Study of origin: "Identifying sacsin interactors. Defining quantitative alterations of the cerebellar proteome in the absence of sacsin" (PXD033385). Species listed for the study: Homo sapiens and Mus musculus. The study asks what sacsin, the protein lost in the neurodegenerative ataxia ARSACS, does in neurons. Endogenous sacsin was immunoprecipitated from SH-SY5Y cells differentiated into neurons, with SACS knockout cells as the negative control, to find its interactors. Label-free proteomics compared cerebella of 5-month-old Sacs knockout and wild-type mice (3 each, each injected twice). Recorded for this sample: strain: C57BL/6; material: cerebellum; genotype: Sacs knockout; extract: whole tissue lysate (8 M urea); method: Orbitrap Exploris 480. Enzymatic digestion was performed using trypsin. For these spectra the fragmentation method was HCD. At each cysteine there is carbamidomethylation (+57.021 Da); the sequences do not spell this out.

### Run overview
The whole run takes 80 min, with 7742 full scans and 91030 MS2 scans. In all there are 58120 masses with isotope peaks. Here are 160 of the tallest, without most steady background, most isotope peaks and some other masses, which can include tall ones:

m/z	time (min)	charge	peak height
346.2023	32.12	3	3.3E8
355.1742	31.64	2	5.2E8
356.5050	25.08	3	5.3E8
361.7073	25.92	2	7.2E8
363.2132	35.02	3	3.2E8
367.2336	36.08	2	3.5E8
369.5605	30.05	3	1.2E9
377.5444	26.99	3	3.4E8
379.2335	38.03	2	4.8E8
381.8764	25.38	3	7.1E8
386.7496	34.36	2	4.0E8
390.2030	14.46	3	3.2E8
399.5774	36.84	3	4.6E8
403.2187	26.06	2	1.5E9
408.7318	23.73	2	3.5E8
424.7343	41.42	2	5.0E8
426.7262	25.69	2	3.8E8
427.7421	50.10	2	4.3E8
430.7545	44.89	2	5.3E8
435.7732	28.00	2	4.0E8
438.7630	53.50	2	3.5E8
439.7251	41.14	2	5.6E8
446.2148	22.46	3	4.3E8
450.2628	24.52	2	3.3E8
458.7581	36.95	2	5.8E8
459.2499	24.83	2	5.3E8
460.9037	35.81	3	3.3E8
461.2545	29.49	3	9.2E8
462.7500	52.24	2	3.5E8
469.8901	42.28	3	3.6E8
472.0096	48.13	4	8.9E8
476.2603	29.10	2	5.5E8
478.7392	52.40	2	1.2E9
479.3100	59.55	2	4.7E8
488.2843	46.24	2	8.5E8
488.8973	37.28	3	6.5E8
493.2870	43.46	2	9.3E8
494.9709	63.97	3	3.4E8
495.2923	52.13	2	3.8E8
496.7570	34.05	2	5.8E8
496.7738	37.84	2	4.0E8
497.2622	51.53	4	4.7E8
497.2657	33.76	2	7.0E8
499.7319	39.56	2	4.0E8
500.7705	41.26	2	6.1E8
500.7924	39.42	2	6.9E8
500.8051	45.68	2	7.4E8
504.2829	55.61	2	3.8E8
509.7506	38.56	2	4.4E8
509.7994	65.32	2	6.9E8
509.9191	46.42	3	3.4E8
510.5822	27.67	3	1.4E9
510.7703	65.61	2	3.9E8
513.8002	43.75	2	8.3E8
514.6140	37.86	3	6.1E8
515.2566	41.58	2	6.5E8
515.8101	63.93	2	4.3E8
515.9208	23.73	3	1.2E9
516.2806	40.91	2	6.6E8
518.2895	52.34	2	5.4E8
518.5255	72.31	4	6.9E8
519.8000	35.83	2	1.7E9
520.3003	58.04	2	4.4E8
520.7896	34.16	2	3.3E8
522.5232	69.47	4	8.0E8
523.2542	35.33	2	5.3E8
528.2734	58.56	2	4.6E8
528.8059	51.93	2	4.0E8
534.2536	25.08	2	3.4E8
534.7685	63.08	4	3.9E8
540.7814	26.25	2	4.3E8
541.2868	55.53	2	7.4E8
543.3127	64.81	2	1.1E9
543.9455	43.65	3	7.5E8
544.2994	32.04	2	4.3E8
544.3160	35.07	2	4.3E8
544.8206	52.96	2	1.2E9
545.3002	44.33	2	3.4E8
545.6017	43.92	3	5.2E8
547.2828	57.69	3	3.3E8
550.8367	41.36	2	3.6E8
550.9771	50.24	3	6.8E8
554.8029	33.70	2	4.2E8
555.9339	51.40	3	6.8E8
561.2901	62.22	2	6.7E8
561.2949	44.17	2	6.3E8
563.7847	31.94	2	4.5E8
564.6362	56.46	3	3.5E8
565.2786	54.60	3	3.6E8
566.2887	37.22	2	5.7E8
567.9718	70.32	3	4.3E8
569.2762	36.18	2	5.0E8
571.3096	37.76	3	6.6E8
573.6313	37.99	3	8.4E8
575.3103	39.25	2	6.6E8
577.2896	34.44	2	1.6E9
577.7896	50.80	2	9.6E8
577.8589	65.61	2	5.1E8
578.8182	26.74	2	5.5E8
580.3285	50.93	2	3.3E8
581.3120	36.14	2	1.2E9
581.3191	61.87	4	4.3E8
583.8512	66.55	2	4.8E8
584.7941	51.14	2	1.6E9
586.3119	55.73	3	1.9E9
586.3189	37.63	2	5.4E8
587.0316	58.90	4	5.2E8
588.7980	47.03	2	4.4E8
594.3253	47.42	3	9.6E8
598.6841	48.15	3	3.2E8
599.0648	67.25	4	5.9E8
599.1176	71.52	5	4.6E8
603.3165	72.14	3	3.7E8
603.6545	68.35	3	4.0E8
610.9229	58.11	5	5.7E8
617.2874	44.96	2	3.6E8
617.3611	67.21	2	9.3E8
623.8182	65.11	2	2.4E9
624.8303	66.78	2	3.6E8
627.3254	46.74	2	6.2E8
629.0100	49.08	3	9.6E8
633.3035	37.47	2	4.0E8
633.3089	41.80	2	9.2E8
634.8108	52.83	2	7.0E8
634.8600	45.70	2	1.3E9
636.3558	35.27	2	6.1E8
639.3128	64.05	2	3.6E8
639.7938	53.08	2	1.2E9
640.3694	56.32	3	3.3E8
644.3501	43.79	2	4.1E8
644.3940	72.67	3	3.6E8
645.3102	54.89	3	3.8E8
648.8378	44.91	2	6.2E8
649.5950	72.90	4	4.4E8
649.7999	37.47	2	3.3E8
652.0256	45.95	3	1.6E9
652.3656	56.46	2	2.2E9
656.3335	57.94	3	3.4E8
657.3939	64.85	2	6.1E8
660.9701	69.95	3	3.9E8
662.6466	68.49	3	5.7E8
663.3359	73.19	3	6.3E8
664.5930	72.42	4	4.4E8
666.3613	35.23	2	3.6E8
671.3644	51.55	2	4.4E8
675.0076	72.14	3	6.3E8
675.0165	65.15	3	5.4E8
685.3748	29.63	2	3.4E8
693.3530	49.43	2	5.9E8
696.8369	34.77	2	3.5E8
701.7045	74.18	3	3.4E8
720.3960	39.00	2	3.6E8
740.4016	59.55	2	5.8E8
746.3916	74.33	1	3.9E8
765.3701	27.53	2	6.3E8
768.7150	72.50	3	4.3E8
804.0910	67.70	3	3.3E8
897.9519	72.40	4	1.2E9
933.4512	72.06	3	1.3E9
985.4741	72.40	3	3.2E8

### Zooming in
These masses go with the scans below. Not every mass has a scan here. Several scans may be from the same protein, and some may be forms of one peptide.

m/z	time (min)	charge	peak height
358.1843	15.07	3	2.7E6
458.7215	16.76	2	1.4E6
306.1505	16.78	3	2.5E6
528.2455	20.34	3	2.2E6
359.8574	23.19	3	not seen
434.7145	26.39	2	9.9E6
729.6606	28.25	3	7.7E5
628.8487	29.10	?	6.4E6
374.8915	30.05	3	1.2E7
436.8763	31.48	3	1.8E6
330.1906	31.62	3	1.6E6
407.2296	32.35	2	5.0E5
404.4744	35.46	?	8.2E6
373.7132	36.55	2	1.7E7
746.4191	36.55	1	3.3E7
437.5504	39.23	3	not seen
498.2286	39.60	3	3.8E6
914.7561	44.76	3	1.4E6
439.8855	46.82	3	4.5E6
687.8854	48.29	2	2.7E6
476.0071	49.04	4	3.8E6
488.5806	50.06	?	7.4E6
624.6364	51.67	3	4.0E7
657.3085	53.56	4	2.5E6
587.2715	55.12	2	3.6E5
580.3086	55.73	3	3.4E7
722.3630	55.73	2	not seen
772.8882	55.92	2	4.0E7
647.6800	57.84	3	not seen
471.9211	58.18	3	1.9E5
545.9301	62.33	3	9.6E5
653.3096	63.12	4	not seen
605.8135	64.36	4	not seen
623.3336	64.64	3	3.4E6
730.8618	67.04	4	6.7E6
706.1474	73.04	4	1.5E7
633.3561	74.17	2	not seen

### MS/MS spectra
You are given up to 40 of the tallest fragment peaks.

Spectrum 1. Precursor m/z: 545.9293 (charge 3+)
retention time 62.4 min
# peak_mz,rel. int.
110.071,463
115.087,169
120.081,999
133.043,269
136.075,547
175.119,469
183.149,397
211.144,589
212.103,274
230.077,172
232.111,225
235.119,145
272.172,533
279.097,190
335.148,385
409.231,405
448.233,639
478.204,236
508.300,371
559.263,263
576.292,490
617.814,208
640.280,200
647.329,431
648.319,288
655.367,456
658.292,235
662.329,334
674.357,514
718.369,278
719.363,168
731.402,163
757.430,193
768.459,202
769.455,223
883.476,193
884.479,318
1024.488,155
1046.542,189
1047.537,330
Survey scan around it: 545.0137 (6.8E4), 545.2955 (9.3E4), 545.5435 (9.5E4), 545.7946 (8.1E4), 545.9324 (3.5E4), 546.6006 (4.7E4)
Likeliest peptide: DNLELQNFLQNCK
Confidence in the match: 0.55
Protein: Spectrin beta chain, erythrocytic (Sptb, P15508), if the peptide is right
Peak labels: 120.081 F immonium, 133.043 C(cam) immonium, 230.077 b(2)+, 647.329 y(10)++, 662.329 y(5)+

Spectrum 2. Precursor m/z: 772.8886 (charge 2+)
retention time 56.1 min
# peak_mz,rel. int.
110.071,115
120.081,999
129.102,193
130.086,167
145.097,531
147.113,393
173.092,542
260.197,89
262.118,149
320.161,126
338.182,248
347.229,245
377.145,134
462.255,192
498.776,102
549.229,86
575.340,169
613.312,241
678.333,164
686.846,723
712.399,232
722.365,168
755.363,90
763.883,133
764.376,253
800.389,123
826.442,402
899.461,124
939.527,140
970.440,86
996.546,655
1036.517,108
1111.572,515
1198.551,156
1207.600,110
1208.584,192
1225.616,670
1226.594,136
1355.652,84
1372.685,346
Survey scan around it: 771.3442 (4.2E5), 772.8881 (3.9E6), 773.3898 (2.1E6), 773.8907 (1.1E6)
Likeliest peptide: TAFNDGLNHLDSLK
Confidence in the match: 0.99
Protein: Hemoglobin subunit beta-1 (Hbb-b1, P02088) (or a close relative)
Peak labels: 110.071 H immonium, 120.081 F immonium, 129.102 y(1)-H2O+, 130.086 y(1)-NH3+, 145.097 a(2)+, 147.113 y(1)+, 173.092 b(2)+, 260.197 y(2)+, 262.118 int FN, 320.161 b(3)+, 347.229 y(3)+, 377.145 int FND, 462.255 y(4)+, 498.776 y(9)++, 549.229 b(5)+, 575.340 y(5)+, 613.312 y(11)++, 678.333 y(12)-NH3++, 686.846 y(12)++, 712.399 y(6)+, 722.365 y(13)++, 763.883 parent-H2O++, 764.376 parent-NH3++, 826.442 y(7)+, 939.527 y(8)+, 970.440 b(9)+, 996.546 y(9)+, 1111.572 y(10)+, 1198.551 b(11)+, 1207.600 y(11)-H2O+, 1208.584 y(11)-NH3+, 1225.616 y(11)+, 1355.652 y(12)-NH3+, 1372.685 y(12)+

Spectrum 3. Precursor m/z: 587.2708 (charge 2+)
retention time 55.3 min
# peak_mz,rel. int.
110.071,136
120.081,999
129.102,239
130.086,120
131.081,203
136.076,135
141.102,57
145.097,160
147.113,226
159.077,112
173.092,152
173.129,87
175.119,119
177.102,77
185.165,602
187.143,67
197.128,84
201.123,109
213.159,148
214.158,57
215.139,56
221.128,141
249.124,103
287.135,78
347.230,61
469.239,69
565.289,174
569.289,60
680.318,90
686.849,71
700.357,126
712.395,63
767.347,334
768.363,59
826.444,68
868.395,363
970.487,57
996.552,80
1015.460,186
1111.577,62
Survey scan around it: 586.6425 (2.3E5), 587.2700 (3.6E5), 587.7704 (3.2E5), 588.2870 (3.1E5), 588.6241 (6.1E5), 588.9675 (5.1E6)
Likeliest peptide: SAFTSDGWFR
Confidence in the match: 0.99
Protein: Malonate--CoA ligase ACSF3, mitochondrial (Acsf3, Q3URE1)
Peak labels: 120.081 F immonium, 131.081 a(2)+, 159.077 b(2)+, 175.119 y(1)+, 221.128 int FT-CO, 249.124 int FT, 565.289 y(4)+, 680.318 y(5)+, 767.347 y(6)+, 868.395 y(7)+, 1015.460 y(8)+
Likely also present: VITAFNDGLNHLDSLK/3 at m/z 586.31, with 147.113 y(1)+, 213.159 b(2)+, 347.230 y(3)+, 712.395 y(6)+, 826.444 y(7)+, 996.552 y(9)+, 1111.577 y(10)+

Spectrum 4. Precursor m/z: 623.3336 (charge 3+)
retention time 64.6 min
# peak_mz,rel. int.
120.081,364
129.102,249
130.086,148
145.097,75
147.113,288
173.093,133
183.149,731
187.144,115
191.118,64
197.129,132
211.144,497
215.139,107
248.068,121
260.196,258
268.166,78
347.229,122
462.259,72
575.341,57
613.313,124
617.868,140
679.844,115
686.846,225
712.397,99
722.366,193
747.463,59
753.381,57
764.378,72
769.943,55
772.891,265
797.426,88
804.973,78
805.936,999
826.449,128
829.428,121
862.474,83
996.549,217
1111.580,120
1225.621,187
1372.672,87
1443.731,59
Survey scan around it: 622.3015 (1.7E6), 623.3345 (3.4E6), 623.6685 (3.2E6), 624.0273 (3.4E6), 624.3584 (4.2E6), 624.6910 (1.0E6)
Likeliest peptide: unidentified

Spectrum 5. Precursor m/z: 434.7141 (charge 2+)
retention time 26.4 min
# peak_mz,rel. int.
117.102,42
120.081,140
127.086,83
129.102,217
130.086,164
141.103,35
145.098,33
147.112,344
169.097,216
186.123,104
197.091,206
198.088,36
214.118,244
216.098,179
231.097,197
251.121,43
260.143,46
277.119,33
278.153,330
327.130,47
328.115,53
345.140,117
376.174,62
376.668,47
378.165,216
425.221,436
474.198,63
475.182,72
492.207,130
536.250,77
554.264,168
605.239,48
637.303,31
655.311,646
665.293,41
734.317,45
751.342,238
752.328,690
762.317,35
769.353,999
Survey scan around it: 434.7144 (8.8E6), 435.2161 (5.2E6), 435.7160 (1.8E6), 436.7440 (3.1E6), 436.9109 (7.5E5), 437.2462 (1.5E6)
Likeliest peptide: VNTEFMK
Confidence in the match: 0.99
Protein: Tripeptidyl-peptidase 1 (Tpp1, O89023)
Peak labels: 120.081 F immonium, 129.102 y(1)-H2O+, 130.086 y(1)-NH3+, 147.112 y(1)+, 186.123 a(2)+, 197.091 b(2)-NH3+, 198.088 int NT-H2O, 214.118 b(2)+, 216.098 int NT, 231.097 int TE, 260.143 y(2)-H2O+, 277.119 int EF, 278.153 y(2)+, 327.130 int NTE-H2O, 345.140 int NTE, 376.174 y(6)-H2O++, 376.668 y(6)-NH3++, 378.165 int TEF, 425.221 y(3)+, 492.207 int NTEF, 536.250 y(4)-H2O+, 554.264 y(4)+, 637.303 y(5)-H2O+, 655.311 y(5)+, 751.342 y(6)-H2O+, 752.328 y(6)-NH3+, 769.353 y(6)+

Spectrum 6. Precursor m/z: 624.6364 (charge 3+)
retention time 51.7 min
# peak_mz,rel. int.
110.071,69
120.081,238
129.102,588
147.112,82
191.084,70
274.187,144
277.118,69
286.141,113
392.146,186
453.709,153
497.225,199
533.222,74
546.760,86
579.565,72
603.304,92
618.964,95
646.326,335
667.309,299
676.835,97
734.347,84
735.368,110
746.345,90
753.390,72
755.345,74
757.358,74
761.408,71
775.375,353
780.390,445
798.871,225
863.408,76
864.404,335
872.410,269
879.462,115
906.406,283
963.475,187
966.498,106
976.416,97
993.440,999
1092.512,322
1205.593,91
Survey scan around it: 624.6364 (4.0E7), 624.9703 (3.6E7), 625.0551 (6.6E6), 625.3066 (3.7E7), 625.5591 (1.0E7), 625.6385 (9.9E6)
Likeliest peptide: KFEDFLVSMENNRDK
Confidence in the match: 0.99
Protein: Spectrin beta chain, erythrocytic (Sptb, P15508)
Peak labels: 120.081 F immonium, 129.102 y(1)-H2O+, 147.112 y(1)+, 277.118 int FE, 392.146 int FED, 453.709 y(7)++, 497.225 y(8)++, 546.760 y(9)++, 603.304 y(10)++, 618.964 parent-NH3+++, 646.326 y(5)+, 667.309 b(5)+, 676.835 y(11)++, 734.347 y(12)++, 757.358 y(6)-H2O+, 775.375 y(6)+, 780.390 b(6)+, 798.871 y(13)++, 863.408 b(14)++, 872.410 y(14)++, 879.462 b(7)+, 906.406 y(7)+, 966.498 b(8)+, 976.416 y(8)-NH3+, 993.440 y(8)+, 1092.512 y(9)+, 1205.593 y(10)+

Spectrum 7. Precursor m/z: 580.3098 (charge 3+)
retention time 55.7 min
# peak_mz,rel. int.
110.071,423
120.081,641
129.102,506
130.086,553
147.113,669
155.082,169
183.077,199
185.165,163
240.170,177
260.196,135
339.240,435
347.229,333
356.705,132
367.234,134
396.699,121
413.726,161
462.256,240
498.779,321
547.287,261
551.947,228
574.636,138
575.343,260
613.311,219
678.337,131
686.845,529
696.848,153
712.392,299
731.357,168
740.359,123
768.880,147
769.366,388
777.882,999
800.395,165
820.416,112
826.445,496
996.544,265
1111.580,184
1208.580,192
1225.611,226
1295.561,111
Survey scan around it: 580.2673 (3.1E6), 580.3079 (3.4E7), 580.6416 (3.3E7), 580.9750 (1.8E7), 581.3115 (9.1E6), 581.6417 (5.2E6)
Compared with scan 2, this peptide measures about 194.14 Da heavier. The peaks in common include scan 2's y(6)+, y(7)+, y(9)+, y(9)++, y(10)+, y(11)+, y(11)++ and y(12)++. Shifted by that mass: that scan's b(2)+ to 367.234 (b(4)+ here).
Likeliest peptide: VIT[Dehydrated]AFNDGLNHLDSLK
Confidence in the match: 0.85
Protein: Hemoglobin subunit beta-1 (Hbb-b1, P02088) (or a close relative)
Peak labels: 110.071 H immonium, 120.081 F immonium, 129.102 y(1)-H2O+, 130.086 y(1)-NH3+, 147.113 y(1)+, 155.082 int T[Dehydrated]A, 185.165 a(2)+, 260.196 y(2)+, 339.240 a(4)+, 347.229 y(3)+, 356.705 y(6)++, 367.234 b(4)+, 413.726 y(7)++, 462.256 y(4)+, 498.779 y(9)++, 547.287 y(10)-H2O++, 574.636 parent-NH3+++, 575.343 y(5)+, 613.311 y(11)++, 678.337 y(12)-NH3++, 686.845 y(12)++, 696.848 b(13)++, 712.392 y(6)+, 731.357 b(14)-H2O++, 740.359 b(14)++, 800.395 b(8)+, 820.416 y(15)++, 826.445 y(7)+, 996.544 y(9)+, 1111.580 y(10)+, 1208.580 y(11)-NH3+, 1225.611 y(11)+

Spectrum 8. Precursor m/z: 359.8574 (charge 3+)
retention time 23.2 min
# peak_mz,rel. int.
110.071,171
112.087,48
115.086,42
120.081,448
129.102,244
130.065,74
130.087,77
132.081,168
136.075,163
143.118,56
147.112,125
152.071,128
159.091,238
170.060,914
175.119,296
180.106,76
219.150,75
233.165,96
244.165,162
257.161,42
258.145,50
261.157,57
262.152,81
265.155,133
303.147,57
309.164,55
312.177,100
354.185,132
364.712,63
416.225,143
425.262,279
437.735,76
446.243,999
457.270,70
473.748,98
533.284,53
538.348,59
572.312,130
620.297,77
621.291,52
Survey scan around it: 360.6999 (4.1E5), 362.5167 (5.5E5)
Likeliest peptide: WYRGVGPSR
Confidence in the match: 0.99
Protein: Tyrosine-protein phosphatase non-receptor type substrate 1 (Sirpa, P97797)
Peak labels: 112.087 R-NH3 immonium, 136.075 Y immonium, 159.091 W immonium, 175.119 y(1)+, 180.106 y(3)++, 262.152 y(2)+, 354.185 parent-NH3+++, 364.712 y(7)++, 416.225 y(4)+, 437.735 y(8)-NH3++, 446.243 y(8)++, 572.312 y(6)+

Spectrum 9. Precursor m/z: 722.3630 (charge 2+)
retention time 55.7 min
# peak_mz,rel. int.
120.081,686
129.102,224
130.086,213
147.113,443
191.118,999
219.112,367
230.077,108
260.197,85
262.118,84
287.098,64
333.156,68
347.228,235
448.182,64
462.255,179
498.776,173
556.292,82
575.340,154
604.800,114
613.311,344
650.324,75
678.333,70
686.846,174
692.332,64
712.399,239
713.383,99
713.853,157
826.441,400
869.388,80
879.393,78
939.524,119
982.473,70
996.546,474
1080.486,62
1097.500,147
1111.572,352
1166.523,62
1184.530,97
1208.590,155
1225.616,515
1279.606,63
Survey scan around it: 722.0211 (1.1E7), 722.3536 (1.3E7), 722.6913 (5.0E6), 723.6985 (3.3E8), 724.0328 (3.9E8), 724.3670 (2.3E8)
Relative to scan 2, this peptide measures about 101.05 Da lighter. The peaks in common include scan 2's y(7)+, y(8)+, y(9)+, y(9)++, y(10)+, y(11)+, y(11)++ and y(12)++. Moved by the same mass: scan 2's b(3)+ to 219.112 (b(2)+ here), b(5)+ to 448.182 (b(4)+ here), b(9)+ to 869.388 (b(8)+ here), b(11)+ to 1097.500 (b(10)+ here).
Likeliest peptide: AFNDGLNHLDSLK
Confidence in the match: 0.99
Protein: Hemoglobin subunit beta-1 (Hbb-b1, P02088) (or a close relative)
Peak labels: 120.081 F immonium, 129.102 y(1)-H2O+, 130.086 y(1)-NH3+, 147.113 y(1)+, 191.118 a(2)+, 219.112 b(2)+, 230.077 int ND, 260.197 y(2)+, 262.118 int FN, 287.098 int NDG, 333.156 b(3)+, 347.228 y(3)+, 448.182 b(4)+, 462.255 y(4)+, 498.776 y(9)++, 556.292 y(10)++, 575.340 y(5)+, 604.800 y(11)-NH3++, 613.311 y(11)++, 678.333 y(12)-NH3++, 686.846 y(12)++, 712.399 y(6)+, 713.853 parent-NH3++, 826.441 y(7)+, 869.388 b(8)+, 939.524 y(8)+, 982.473 b(9)+, 996.546 y(9)+, 1097.500 b(10)+, 1111.572 y(10)+, 1166.523 b(11)-H2O+, 1184.530 b(11)+, 1208.590 y(11)-NH3+, 1225.616 y(11)+, 1279.606 b(12)-H2O+

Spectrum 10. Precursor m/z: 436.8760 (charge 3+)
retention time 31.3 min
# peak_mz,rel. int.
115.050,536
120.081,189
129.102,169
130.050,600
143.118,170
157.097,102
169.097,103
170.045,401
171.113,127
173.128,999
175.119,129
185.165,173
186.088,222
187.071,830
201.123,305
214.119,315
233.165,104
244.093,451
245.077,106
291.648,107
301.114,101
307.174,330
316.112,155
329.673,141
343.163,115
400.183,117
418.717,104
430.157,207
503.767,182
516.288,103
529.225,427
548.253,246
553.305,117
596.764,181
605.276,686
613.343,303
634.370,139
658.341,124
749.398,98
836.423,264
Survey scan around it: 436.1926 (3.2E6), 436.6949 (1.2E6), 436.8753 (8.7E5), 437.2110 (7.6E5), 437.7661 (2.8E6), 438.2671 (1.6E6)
Likeliest peptide: VNADEVGGEALGR, carrying a sodium ion in place of a proton (+21.982 Da) at an undetermined site
Confidence in the match: 0.40
Protein: a variant or close relative of Hemoglobin subunit beta-1 (Hbb-b1, P02088), if the peptide is right
Peak labels: 175.119 y(1)+, 214.119 b(2)+, 301.114 int NAD, 316.112 int ADE, 343.163 int EVGG, 400.183 b(4)+, 430.157 int NADE, 529.225 b(5)+, 548.253 y(11)++, 596.764 y(12)-NH3++, 605.276 y(12)++

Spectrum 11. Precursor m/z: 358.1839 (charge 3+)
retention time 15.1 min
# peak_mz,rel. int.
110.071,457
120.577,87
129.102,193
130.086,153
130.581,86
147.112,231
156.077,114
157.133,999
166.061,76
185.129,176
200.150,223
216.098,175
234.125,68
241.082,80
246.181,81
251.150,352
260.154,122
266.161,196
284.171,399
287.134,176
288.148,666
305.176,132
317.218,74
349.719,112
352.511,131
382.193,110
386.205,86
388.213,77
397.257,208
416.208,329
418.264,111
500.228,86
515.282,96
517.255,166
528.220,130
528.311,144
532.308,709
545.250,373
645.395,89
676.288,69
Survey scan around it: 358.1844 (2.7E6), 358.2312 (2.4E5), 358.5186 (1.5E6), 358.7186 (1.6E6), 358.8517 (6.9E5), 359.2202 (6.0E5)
Likeliest peptide: RMQEMLHK
Confidence in the match: 0.99
Protein: Septin-4 (Septin4, P28661)
Peak labels: 110.071 H immonium, 129.102 y(1)-H2O+, 130.086 y(1)-NH3+, 147.112 y(1)+, 251.150 int LH, 260.154 a(2)+, 266.161 y(2)-H2O+, 284.171 y(2)+, 288.148 b(2)+, 352.511 parent-NH3+++, 382.193 int MLH, 388.213 a(3)+, 397.257 y(3)+, 416.208 b(3)+, 517.255 a(4)+, 528.220 b(4)-NH3+, 545.250 b(4)+, 676.288 b(5)+
Likely also present: AINTAVK/2 at m/z 358.72, with 185.129 b(2)+, 246.181 y(2)+, 317.218 y(3)+, 418.264 y(4)+, 532.308 y(5)+, 645.395 y(6)+

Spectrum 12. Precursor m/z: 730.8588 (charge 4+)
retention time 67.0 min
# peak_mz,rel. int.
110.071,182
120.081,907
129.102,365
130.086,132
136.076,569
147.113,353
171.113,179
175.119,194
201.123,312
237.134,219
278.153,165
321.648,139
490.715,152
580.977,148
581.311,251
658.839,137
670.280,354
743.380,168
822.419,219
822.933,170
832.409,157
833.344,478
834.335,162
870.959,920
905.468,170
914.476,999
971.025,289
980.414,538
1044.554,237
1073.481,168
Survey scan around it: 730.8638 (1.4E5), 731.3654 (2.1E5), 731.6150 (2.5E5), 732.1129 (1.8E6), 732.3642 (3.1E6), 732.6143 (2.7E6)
Likeliest peptide: VHCCLYFISPTGHSLRPLDLEFMK
Confidence in the match: 0.85
Protein: Neuronal-specific septin-3 (Septin3, Q9Z1S5)
Peak labels: 110.071 H immonium, 120.081 F immonium, 129.102 y(1)-H2O+, 130.086 y(1)-NH3+, 136.076 Y immonium, 147.113 y(1)+, 201.123 int IS, 237.134 b(2)+, 278.153 y(2)+, 490.715 b(7)++, 580.977 y(15)+++, 581.311 y(15)+++ isotope, 670.280 b(5)+, 833.344 b(6)+, 870.959 y(15)++, 905.468 y(16)-H2O++, 914.476 y(16)++, 971.025 y(17)++, 980.414 b(7)+, 1044.554 y(18)++

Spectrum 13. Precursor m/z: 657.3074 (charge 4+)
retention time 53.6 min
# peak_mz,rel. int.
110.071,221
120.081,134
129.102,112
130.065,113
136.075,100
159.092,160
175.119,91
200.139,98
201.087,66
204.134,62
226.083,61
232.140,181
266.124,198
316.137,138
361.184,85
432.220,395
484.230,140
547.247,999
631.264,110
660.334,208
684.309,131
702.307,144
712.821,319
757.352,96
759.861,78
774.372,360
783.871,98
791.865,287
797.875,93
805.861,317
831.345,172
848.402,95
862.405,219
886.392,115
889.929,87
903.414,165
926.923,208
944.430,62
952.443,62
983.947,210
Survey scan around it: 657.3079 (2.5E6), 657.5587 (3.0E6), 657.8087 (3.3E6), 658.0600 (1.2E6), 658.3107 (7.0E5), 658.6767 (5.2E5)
Likeliest peptide: HQAFM[Oxidation]AELASHQGWLENIDAEGR
Confidence in the match: 0.99
Protein: Spectrin beta chain, erythrocytic (Sptb, P15508)
Peak labels: 110.071 H immonium, 120.081 F immonium, 159.092 W immonium, 175.119 y(1)+, 201.087 int AE, 232.140 y(2)+, 266.124 b(2)+, 316.137 b(5)++, 361.184 y(3)+, 432.220 y(4)+, 484.230 b(4)+, 547.247 y(5)+, 631.264 b(5)+, 660.334 y(6)+, 684.309 b(12)++, 702.307 b(6)+, 712.821 b(13)++, 757.352 y(7)-NH3+, 774.372 y(7)+, 805.861 b(14)++, 831.345 b(7)+, 862.405 b(15)++, 886.392 y(8)-NH3+, 889.929 y(16)-NH3++, 903.414 y(8)+, 926.923 b(16)++, 944.430 b(8)+, 983.947 b(17)++

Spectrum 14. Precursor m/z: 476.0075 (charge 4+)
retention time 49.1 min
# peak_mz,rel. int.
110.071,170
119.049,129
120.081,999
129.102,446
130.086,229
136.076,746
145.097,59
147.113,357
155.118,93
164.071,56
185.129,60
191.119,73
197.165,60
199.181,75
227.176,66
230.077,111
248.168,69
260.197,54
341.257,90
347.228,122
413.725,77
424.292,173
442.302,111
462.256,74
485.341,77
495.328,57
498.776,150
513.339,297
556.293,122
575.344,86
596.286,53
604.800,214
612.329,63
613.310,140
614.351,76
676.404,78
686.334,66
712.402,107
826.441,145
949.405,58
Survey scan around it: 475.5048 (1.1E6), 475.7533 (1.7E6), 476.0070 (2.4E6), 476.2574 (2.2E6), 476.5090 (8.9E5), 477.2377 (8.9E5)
Likeliest peptide: unknown

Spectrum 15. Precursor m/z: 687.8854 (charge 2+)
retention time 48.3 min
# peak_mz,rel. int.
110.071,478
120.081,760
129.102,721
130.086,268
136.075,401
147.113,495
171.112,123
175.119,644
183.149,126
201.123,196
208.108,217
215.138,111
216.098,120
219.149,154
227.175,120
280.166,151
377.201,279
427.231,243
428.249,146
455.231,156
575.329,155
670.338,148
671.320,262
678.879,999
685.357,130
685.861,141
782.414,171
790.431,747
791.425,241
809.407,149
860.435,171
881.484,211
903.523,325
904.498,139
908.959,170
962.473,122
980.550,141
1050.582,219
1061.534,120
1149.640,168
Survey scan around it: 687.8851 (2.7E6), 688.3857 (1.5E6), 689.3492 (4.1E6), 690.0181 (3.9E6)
Likeliest peptide: QPVFISQVVTEK
Confidence in the match: 0.99
Protein: Protein transport protein Sec31A (Sec31a, Q3UPL0)
Peak labels: 120.081 F immonium, 129.102 y(1)-H2O+, 130.086 y(1)-NH3+, 147.113 y(1)+, 201.123 int IS, 208.108 b(2)-H2O+, 216.098 int SQ, 377.201 y(3)+, 428.249 int ISQV, 455.231 b(4)-NH3+, 575.329 y(5)+, 678.879 parent-H2O++, 782.414 b(7)-H2O+, 790.431 y(7)+, 881.484 b(8)-H2O+, 903.523 y(8)+, 980.550 b(9)-H2O+, 1050.582 y(9)+, 1149.640 y(10)+

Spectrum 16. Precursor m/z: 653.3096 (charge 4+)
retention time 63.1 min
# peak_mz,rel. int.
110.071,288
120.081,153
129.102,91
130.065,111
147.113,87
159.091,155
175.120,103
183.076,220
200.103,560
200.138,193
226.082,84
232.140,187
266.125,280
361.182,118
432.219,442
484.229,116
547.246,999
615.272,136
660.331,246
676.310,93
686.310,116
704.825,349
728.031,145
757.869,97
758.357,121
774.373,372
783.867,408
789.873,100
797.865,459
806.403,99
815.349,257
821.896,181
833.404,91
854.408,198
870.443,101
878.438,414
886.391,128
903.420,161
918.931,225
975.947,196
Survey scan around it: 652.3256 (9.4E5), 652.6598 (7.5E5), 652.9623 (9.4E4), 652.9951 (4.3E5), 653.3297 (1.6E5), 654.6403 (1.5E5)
Against scan 13, the neutral mass is about 15.99 Da lighter. Shared peaks include that scan's y(1)+, y(2)+, y(3)+, y(4)+, y(5)+, y(6)+, y(7)+ and y(8)+. Moved by the same mass, divided by the ion's charge: that scan's b(5)+ to 615.272, b(6)+ to 686.310, b(7)+ to 815.349, b(12)++ to 676.310, b(13)++ to 704.825.
Likeliest peptide: HQAFMAELASHQGWLENIDAEGR
Confidence in the match: 0.99
Protein: Spectrin beta chain, erythrocytic (Sptb, P15508)
Peak labels: 110.071 H immonium, 120.081 F immonium, 159.091 W immonium, 175.120 y(1)+, 200.103 int QA, 232.140 y(2)+, 266.125 b(2)+, 361.182 y(3)+, 432.219 y(4)+, 484.229 b(4)+, 547.246 y(5)+, 615.272 b(5)+, 660.331 y(6)+, 676.310 b(12)++, 686.310 b(6)+, 704.825 b(13)++, 774.373 y(7)+, 797.865 b(14)++, 815.349 b(7)+, 854.408 b(15)++, 886.391 y(8)-NH3+, 903.420 y(8)+, 918.931 b(16)++, 975.947 b(17)++

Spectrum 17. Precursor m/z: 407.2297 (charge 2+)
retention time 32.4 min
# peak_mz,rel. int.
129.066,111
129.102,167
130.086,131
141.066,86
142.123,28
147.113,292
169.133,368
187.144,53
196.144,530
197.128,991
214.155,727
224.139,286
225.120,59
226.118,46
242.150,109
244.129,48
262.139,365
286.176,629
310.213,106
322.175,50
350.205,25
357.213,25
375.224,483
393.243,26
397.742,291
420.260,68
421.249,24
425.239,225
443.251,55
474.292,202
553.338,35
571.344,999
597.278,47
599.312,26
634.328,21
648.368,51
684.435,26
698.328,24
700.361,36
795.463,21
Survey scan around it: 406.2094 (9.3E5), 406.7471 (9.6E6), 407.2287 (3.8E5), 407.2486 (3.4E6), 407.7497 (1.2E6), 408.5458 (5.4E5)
Likeliest peptide: LTAFAYK
Confidence in the match: 0.75
Other possibilities: QNPVEVK [0.10]
More than one peptide fits the precursor and some of the fragments.
Protein: DnaJ homolog subfamily C member 16 (Dnajc16, Q80TN4), if the peptide is right
Peak labels for the first candidate: 129.102 y(1)-H2O+, 130.086 y(1)-NH3+, 147.113 y(1)+, 187.144 a(2)+, 197.128 b(2)-H2O+, 286.176 b(3)+, 599.312 y(5)+, 700.361 y(6)+

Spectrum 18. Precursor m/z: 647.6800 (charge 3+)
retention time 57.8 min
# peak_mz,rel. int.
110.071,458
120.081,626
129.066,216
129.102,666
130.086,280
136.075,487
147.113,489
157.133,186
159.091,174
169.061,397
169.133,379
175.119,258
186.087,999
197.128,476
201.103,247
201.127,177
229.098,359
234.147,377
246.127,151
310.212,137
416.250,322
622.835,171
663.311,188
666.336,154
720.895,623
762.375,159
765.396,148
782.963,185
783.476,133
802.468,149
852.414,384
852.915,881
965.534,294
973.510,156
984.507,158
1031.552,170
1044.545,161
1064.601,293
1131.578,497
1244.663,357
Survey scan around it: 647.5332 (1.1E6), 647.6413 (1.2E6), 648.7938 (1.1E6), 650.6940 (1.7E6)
Likeliest peptide: QVCLPVISAENWKPATK
Confidence in the match: 0.90
Protein: Ubiquitin-conjugating enzyme E2 L3 (Ube2l3, P68037) (or a close relative)
Peak labels: 129.102 y(1)-H2O+, 130.086 y(1)-NH3+, 147.113 y(1)+, 159.091 W immonium, 310.212 int LPV, 416.250 y(4)+, 622.835 y(11)++, 720.895 y(13)++, 973.510 y(8)+, 1044.545 y(9)+, 1131.578 y(10)+, 1244.663 y(11)+

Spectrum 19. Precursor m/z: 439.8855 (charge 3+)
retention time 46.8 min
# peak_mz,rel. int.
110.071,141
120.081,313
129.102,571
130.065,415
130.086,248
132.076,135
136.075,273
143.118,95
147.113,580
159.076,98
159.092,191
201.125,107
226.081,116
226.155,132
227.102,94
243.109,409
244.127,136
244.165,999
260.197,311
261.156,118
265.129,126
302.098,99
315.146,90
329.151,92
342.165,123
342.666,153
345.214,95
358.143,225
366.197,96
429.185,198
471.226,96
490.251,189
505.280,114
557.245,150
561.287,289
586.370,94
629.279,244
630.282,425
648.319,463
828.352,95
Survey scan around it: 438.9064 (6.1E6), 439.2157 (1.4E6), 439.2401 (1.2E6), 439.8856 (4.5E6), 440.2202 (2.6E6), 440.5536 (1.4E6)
Likeliest peptide: NQWQLSADDLK
Confidence in the match: 0.99
Protein: 2',3'-cyclic-nucleotide 3'-phosphodiesterase (Cnp, P16330)
Peak labels: 129.102 y(1)-H2O+, 130.086 y(1)-NH3+, 147.113 y(1)+, 159.092 W immonium, 226.081 b(2)-NH3+, 243.109 b(2)+, 260.197 y(2)+, 302.098 int ADD, 429.185 b(3)+, 490.251 y(4)+, 557.245 b(4)+, 561.287 y(5)+, 648.319 y(6)+

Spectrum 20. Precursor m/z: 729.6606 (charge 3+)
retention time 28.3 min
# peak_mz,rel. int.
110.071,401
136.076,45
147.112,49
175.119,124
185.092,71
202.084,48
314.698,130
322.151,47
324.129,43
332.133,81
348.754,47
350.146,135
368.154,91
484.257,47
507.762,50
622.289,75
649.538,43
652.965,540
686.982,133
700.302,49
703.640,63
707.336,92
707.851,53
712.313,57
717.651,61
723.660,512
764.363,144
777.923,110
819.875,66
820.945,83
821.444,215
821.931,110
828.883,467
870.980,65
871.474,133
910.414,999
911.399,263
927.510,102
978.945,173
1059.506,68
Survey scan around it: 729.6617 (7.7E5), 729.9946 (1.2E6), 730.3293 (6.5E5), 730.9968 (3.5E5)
Likeliest peptide: ETHYENYRAQCIQSMTR
Confidence in the match: 0.90
Protein: Septin-4 (Septin4, P28661)
Peak labels: 110.071 H immonium, 136.076 Y immonium, 175.119 y(1)+, 350.146 b(3)-H2O+, 368.154 b(3)+, 622.289 y(5)+, 652.965 y(15)+++, 707.336 y(11)++, 723.660 parent-H2O+++, 764.363 y(12)++, 819.875 y(13)-H2O++, 828.883 y(13)++, 910.414 y(14)++, 978.945 y(15)++

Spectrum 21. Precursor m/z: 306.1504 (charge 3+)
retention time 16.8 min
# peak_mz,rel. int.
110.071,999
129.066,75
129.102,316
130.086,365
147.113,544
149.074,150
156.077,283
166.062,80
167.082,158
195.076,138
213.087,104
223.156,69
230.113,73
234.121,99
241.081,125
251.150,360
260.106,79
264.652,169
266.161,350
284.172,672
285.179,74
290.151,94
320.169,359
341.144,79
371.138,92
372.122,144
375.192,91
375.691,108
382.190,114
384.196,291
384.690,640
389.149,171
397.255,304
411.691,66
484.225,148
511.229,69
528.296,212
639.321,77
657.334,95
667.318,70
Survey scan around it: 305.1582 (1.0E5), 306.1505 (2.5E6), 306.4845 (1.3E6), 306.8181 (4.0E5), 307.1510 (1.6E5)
Against scan 11, the neutral mass is about 156.10 Da lighter. Recurring here: that scan's y(1)+, y(2)+ and y(3)+. Moved by the same mass: scan 11's b(3)+ to 260.106 (b(2)+ here), b(4)+ to 389.149 (b(3)+ here).
Likeliest peptide: MQEMLHK
Confidence in the match: 0.99
Protein: Septin-4 (Septin4, P28661)
Peak labels: 110.071 H immonium, 129.102 y(1)-H2O+, 130.086 y(1)-NH3+, 147.113 y(1)+, 223.156 int LH-CO, 251.150 int LH, 260.106 b(2)+, 264.652 y(4)++, 266.161 y(2)-H2O+, 284.172 y(2)+, 320.169 y(5)-H2O++, 371.138 b(3)-H2O+, 372.122 b(3)-NH3+, 382.190 int MLH, 384.196 y(6)-H2O++, 384.690 y(6)-NH3++, 389.149 b(3)+, 397.255 y(3)+, 511.229 int EMLH, 528.296 y(4)+, 657.334 y(5)+

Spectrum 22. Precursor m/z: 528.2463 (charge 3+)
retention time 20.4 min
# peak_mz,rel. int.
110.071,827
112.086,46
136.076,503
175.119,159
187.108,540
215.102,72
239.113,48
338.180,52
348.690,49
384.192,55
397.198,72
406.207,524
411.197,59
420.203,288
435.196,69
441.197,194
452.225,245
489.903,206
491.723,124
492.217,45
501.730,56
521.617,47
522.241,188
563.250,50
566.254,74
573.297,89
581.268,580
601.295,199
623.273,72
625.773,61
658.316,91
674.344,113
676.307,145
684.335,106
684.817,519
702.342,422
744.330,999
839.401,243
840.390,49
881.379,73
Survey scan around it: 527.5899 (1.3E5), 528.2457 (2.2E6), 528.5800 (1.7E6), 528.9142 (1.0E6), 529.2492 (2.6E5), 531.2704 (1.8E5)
Likeliest peptide: DVTRETHYENYR
Confidence in the match: 0.99
Protein: Septin-4 (Septin4, P28661)
Peak labels: 110.071 H immonium, 112.086 R-NH3 immonium, 136.076 Y immonium, 175.119 y(1)+, 187.108 a(2)+, 215.102 b(2)+, 239.113 int TH, 338.180 y(2)+, 411.197 b(7)-H2O++, 420.203 b(7)++, 435.196 y(3)-NH3+, 441.197 y(6)++, 452.225 y(3)+, 489.903 y(11)+++, 491.723 y(7)++, 501.730 b(8)++, 522.241 parent-H2O+++, 563.250 y(4)-H2O+, 566.254 b(9)++, 573.297 a(5)+, 581.268 y(4)+, 601.295 b(5)+, 623.273 b(10)++, 625.773 y(9)-NH3++, 674.344 a(6)+, 676.307 y(10)-NH3++, 684.335 b(6)-H2O+, 684.817 y(10)++, 702.342 b(6)+, 744.330 y(5)+, 839.401 b(7)+, 881.379 y(6)+

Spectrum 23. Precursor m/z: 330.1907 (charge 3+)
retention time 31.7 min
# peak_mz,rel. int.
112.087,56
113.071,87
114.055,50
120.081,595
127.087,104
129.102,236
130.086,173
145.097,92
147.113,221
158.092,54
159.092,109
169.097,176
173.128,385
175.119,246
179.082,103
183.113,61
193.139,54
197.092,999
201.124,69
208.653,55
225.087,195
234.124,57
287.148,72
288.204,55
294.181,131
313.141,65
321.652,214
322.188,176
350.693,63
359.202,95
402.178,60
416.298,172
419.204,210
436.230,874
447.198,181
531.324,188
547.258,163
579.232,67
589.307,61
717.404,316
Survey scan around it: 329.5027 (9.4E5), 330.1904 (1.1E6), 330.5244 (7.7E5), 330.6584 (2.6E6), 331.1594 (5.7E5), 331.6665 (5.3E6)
Likeliest peptide: ATVWDLRK
Confidence in the match: 0.99
Protein: Protein transport protein Sec31A (Sec31a, Q3UPL0)
Peak labels: 112.087 R-NH3 immonium, 129.102 y(1)-H2O+, 130.086 y(1)-NH3+, 145.097 a(2)+, 147.113 y(1)+, 159.092 W immonium, 208.653 y(3)++, 350.693 y(5)-NH3++, 359.202 y(5)++, 416.298 y(3)+, 531.324 y(4)+, 717.404 y(5)+

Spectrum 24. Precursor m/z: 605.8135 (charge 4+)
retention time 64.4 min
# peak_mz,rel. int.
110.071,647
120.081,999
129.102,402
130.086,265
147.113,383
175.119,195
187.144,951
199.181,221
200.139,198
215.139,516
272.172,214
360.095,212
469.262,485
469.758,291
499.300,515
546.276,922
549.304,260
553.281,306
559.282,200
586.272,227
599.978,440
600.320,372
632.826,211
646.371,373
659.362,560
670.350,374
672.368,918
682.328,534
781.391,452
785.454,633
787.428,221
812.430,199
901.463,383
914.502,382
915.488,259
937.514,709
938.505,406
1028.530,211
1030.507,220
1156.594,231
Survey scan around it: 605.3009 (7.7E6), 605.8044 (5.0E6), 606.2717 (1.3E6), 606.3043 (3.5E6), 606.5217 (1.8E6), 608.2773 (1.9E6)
Likeliest peptide: TLMAQIDGVNLAANNLVESGHPR
Confidence in the match: 0.90
Protein: Spectrin beta chain, erythrocytic (Sptb, P15508)
Peak labels: 110.071 H immonium, 175.119 y(1)+, 187.144 a(2)+, 215.139 b(2)+, 272.172 y(2)+, 553.281 y(5)+, 632.826 y(12)++, 682.328 y(6)+, 781.391 y(7)+, 938.505 y(18)++, 1156.594 b(11)+

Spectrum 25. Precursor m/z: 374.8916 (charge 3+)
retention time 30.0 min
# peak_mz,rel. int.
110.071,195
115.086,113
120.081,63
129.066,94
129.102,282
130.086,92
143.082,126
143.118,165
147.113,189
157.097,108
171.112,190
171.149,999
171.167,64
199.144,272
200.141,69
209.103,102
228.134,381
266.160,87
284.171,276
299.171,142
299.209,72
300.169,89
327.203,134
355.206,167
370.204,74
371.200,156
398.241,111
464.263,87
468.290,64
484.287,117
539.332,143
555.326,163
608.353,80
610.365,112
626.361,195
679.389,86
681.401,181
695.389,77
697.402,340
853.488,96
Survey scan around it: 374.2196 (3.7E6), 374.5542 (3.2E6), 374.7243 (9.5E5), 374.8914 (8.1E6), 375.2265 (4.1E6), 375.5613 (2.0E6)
Likeliest peptide: VVAGVAAALAH[Oxidation]K
Confidence in the match: 0.25
Protein: a variant or close relative of Hemoglobin subunit beta-1 (Hbb-b1, P02088), if the peptide is right
Peak labels: 110.071 H immonium, 115.086 int AA-CO, 129.066 int AG, 129.102 y(1)-H2O+, 130.086 y(1)-NH3+, 143.082 int AA, 143.118 int VA-CO, 147.113 y(1)+, 157.097 int GV, 171.112 int VA, 171.149 a(2)+, 199.144 b(2)+, 228.134 int VAG, 299.171 int AGVA, 299.209 a(4)+, 300.169 y(2)+, 327.203 b(4)+, 371.200 y(3)+, 484.287 y(4)+, 555.326 y(5)+, 626.361 y(6)+, 697.402 y(7)+, 853.488 y(9)+

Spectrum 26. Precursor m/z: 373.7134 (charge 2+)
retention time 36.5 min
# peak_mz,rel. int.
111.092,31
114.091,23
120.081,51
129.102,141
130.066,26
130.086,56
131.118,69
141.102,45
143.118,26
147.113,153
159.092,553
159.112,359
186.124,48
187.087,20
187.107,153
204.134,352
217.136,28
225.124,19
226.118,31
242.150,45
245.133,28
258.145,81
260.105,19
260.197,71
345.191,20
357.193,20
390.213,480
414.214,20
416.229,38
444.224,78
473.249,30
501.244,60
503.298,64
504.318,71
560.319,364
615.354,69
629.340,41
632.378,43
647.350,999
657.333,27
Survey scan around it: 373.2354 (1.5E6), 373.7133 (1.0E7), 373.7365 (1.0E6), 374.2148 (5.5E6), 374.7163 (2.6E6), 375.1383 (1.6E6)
Likeliest peptide: VSGLWGK
Confidence in the match: 0.99
Protein: a variant or close relative of Hemoglobin subunit beta-1 (Hbb-b1, P02088)
Peak labels: 129.102 y(1)-H2O+, 130.086 y(1)-NH3+, 147.113 y(1)+, 159.092 W immonium, 159.112 a(2)+, 186.124 y(2)-H2O+, 187.107 b(2)+, 204.134 y(2)+, 226.118 b(3)-H2O+, 258.145 int SGL, 357.193 int GLW, 390.213 y(3)+, 414.214 int GLWG, 444.224 int SGLW, 503.298 y(4)+, 560.319 y(5)+, 629.340 y(6)-H2O+, 647.350 y(6)+

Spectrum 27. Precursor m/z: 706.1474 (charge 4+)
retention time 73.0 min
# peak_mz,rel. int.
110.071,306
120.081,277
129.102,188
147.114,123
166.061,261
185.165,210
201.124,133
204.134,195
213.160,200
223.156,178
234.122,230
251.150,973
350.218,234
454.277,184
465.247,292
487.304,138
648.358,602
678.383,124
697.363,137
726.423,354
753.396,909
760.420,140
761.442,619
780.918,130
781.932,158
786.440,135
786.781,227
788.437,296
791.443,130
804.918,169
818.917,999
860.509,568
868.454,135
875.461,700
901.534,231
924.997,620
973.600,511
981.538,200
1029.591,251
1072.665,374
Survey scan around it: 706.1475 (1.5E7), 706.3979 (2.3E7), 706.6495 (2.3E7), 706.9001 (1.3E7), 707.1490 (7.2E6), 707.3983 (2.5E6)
Likeliest peptide: LHVDPENFRLLGNMIVIVLGHHLGK
Confidence in the match: 0.99
Protein: Hemoglobin subunit beta-1 (Hbb-b1, P02088) (or a close relative)
Peak labels: 110.071 H immonium, 120.081 F immonium, 129.102 y(1)-H2O+, 147.114 y(1)+, 185.165 int IV-CO, 204.134 y(2)+, 213.160 int IV, 223.156 a(2)+, 251.150 b(2)+, 350.218 b(3)+, 454.277 y(4)+, 465.247 b(4)+, 487.304 y(9)++, 648.358 y(6)+, 753.396 b(13)++, 761.442 y(7)+, 786.440 y(21)+++, 786.781 y(21)+++ isotope, 818.917 b(14)++, 860.509 y(8)+, 875.461 b(15)++, 924.997 b(16)++, 973.600 y(9)+, 981.538 b(17)++, 1072.665 y(10)+

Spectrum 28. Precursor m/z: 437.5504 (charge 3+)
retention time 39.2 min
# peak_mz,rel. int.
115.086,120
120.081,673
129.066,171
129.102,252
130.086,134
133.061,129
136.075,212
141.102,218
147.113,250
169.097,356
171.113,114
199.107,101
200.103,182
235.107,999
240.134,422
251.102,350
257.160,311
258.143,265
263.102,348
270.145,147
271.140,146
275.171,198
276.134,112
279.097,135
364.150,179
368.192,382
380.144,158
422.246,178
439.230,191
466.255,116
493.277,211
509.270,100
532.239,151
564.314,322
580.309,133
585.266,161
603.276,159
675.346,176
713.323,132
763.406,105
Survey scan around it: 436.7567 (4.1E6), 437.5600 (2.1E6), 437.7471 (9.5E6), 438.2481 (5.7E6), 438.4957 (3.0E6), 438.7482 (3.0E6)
Likeliest peptide: DFTP[Oxidation]AAQAAFQK
Confidence in the match: 0.40
Protein: Hemoglobin subunit beta-1 (Hbb-b1, P02088) (or a close relative), if the peptide is right
Peak labels: 120.081 F immonium, 129.102 y(1)-H2O+, 130.086 y(1)-NH3+, 147.113 y(1)+, 200.103 int AQ, 235.107 a(2)+, 257.160 y(2)-H2O+, 258.143 y(2)-NH3+, 263.102 b(2)+, 271.140 int AAQ, 275.171 y(2)+, 276.134 int FQ, 364.150 b(3)+, 493.277 y(4)+, 564.314 y(5)+, 675.346 y(6)-NH3+, 763.406 y(7)+

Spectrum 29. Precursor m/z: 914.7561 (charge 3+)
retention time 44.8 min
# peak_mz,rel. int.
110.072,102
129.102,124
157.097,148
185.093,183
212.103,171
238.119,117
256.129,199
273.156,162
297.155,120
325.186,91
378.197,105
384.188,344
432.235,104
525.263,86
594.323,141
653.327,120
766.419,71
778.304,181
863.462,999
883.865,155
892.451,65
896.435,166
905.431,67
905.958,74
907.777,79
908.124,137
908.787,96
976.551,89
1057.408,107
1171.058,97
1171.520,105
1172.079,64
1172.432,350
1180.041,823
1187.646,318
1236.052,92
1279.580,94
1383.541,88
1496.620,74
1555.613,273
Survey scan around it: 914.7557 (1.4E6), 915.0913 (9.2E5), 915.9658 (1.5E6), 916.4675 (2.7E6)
Likeliest peptide: SPAQPADREEEDDDPNLPIQFSGSK
Confidence in the match: 0.90
Protein: Ubiquinol-cytochrome c reductase complex assembly factor 4 (Uqcc4, Q6RUT7)
Peak labels: 129.102 y(1)-H2O+, 157.097 a(2)+, 185.093 b(2)+, 212.103 int PN, 238.119 b(3)-H2O+, 256.129 b(3)+, 273.156 y(3)-H2O+, 297.155 int PAQ, 325.186 int PNL, 378.197 y(4)+, 384.188 b(4)+, 432.235 y(8)++, 525.263 y(5)+, 594.323 y(11)++, 653.327 y(6)+, 766.419 y(7)+, 778.304 b(14)++, 863.462 y(8)+, 883.865 b(16)++, 976.551 y(9)+, 1171.520 y(21)-NH3++, 1180.041 y(21)++, 1187.646 y(11)+, 1279.580 y(23)++, 1555.613 b(14)+

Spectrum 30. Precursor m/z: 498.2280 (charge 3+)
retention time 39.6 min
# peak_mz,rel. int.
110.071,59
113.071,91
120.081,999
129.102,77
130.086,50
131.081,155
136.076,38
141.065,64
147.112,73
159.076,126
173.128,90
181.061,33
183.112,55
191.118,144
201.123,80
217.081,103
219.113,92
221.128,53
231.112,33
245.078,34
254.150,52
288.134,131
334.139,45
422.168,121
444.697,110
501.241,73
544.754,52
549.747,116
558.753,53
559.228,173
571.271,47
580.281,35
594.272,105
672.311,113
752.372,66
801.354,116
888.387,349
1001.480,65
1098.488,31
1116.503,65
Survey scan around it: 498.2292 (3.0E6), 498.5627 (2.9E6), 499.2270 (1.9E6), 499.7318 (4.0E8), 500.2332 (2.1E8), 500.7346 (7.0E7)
Likeliest peptide: GTFAS[Formyl]LSELHCDK
Confidence in the match: 0.90
Protein: Hemoglobin subunit beta-1 (Hbb-b1, P02088) (or a close relative)
Peak labels: 110.071 H immonium, 120.081 F immonium, 129.102 y(1)-H2O+, 130.086 y(1)-NH3+, 131.081 a(2)+, 141.065 b(2)-H2O+, 147.112 y(1)+, 159.076 b(2)+, 173.128 int LS-CO, 183.112 int LS-H2O, 191.118 int FA-CO, 201.123 int LS, 217.081 int SE, 219.113 int FA, 288.134 b(3)-H2O+, 334.139 int FAS[Formyl], 422.168 y(3)+, 444.697 y(7)++, 501.241 y(8)++, 549.747 y(9)-H2O++, 558.753 y(9)++, 559.228 y(4)+, 594.272 y(10)++, 672.311 y(5)+, 801.354 y(6)+, 888.387 y(7)+, 1001.480 y(8)+, 1098.488 y(9)-H2O+, 1116.503 y(9)+

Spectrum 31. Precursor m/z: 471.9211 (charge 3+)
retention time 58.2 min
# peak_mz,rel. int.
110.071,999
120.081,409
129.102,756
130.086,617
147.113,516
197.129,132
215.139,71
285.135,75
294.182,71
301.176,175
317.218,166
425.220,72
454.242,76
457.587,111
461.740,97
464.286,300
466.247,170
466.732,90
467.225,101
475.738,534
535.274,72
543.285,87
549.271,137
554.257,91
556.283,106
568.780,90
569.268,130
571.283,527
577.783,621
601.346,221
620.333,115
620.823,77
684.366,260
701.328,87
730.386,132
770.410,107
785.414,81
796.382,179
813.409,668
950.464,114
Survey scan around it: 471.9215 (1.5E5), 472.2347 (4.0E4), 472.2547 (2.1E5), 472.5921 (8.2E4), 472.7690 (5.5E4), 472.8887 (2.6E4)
Likeliest peptide: [Carbamyl]-IREEIEHFGIK
Confidence in the match: 0.85
Protein: Septin-4 (Septin4, P28661)
Peak labels: 110.071 H immonium, 120.081 F immonium, 129.102 a(1)+, 130.086 y(1)-NH3+, 147.113 y(1)+, 285.135 int HF, 301.176 y(5)++, 317.218 y(3)+, 464.286 y(4)+, 466.247 parent-NH3+++, 466.732 b(7)-H2O++, 467.225 b(7)-NH3++, 475.738 b(7)++, 543.285 a(4)+, 549.271 b(8)++, 554.257 b(4)-NH3+, 568.780 b(9)-H2O++, 569.268 b(9)-NH3++, 571.283 b(4)+, 577.783 b(9)++, 601.346 y(5)+, 620.333 y(10)-H2O++, 620.823 y(10)-NH3++, 684.366 b(5)+, 730.386 y(6)+, 785.414 a(6)+, 796.382 b(6)-NH3+, 813.409 b(6)+, 950.464 b(7)+

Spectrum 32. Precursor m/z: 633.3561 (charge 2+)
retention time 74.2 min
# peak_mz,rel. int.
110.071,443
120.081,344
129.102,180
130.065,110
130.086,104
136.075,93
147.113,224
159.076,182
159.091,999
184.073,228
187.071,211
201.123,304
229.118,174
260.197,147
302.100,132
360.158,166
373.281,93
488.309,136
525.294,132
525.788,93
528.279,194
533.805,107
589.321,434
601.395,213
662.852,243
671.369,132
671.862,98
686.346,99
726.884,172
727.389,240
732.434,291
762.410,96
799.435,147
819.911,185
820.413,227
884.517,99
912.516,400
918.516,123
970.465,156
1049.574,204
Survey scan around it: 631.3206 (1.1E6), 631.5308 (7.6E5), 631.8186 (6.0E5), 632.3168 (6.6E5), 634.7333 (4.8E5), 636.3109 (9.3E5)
Likeliest peptide: no peptide assigned

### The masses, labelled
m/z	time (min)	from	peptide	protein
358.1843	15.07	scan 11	RMQEMLHK	Septin4
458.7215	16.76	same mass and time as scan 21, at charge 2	MQEMLHK	Septin4
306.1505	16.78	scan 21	MQEMLHK	Septin4
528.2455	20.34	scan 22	DVTRETHYENYR	Septin4
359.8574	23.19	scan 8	WYRGVGPSR	Sirpa
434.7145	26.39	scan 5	VNTEFMK	Tpp1
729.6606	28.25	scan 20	ETHYENYRAQCIQSMTR	Septin4
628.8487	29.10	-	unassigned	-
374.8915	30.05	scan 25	VVAGVAAALAH[Oxidation]K (only a guess)	a variant or close relative of Hbb-b1, if the peptide is right
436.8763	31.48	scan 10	VNADEVGGEALGR with a sodium ion in place of a proton (+21.982 Da); the site is not settled (only a guess)	a variant or close relative of Hbb-b1, if the peptide is right
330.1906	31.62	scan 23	ATVWDLRK	Sec31a
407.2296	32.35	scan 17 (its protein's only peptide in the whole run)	LTAFAYK (uncertain)	Dnajc16, if the peptide is right (rests on one peptide)
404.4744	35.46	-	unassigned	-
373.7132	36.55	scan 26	VSGLWGK	a variant or close relative of Hbb-b1
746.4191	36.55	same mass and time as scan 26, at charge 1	VSGLWGK	a variant or close relative of Hbb-b1
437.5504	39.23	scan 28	DFTP[Oxidation]AAQAAFQK (only a guess)	Hbb-b1 (or a close relative), if the peptide is right
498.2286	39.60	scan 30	GTFAS[Formyl]LSELHCDK	Hbb-b1 (or a close relative)
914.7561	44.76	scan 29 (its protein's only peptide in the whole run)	SPAQPADREEEDDDPNLPIQFSGSK	Uqcc4 (rests on one peptide)
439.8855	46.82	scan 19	NQWQLSADDLK	Cnp
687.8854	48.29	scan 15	QPVFISQVVTEK	Sec31a
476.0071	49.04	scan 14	unassigned	-
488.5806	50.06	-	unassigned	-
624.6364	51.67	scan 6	KFEDFLVSMENNRDK	Sptb
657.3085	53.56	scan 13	HQAFM[Oxidation]AELASHQGWLENIDAEGR	Sptb
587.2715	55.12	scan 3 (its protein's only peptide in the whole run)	SAFTSDGWFR	Acsf3 (rests on one peptide)
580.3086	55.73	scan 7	VIT[Dehydrated]AFNDGLNHLDSLK	Hbb-b1 (or a close relative)
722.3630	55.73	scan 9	AFNDGLNHLDSLK	Hbb-b1 (or a close relative)
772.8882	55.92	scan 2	TAFNDGLNHLDSLK	Hbb-b1 (or a close relative)
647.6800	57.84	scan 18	QVCLPVISAENWKPATK	Ube2l3 (or a close relative)
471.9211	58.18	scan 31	[Carbamyl]-IREEIEHFGIK	Septin4
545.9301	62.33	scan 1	DNLELQNFLQNCK (uncertain)	Sptb, if the peptide is right
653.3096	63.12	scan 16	HQAFMAELASHQGWLENIDAEGR	Sptb
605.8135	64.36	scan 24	TLMAQIDGVNLAANNLVESGHPR	Sptb
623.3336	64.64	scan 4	unassigned	-
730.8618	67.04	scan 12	VHCCLYFISPTGHSLRPLDLEFMK	Septin3
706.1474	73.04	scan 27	LHVDPENFRLLGNMIVIVLGHHLGK	Hbb-b1 (or a close relative)
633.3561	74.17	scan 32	unassigned	-

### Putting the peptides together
- Scans 2, 7, 9, 26, 27 and 30: 6 peptides of Hemoglobin subunit beta-1 (Hbb-b1, P02088) or of its close relatives. Scans 10, 25 and 28 may belong here too.
- Scans 6, 13, 16 and 24: 3 peptides of Spectrin beta chain, erythrocytic (Sptb, P15508). These scans cover residues 891-913, 1201-1215 and 1307-1329 of its 2128 residues. Scan 1 may belong here too.
- Scans 11, 20, 21, 22 and 31: 5 peptides of Septin-4 (Septin4, P28661). These scans cover residues 306-316, 397-417 and 462-469 of its 478 residues.
- Scans 15 and 23: 2 peptides of Protein transport protein Sec31A (Sec31a, Q3UPL0). These scans cover residues 193-200 and 424-435 of its 1230 residues.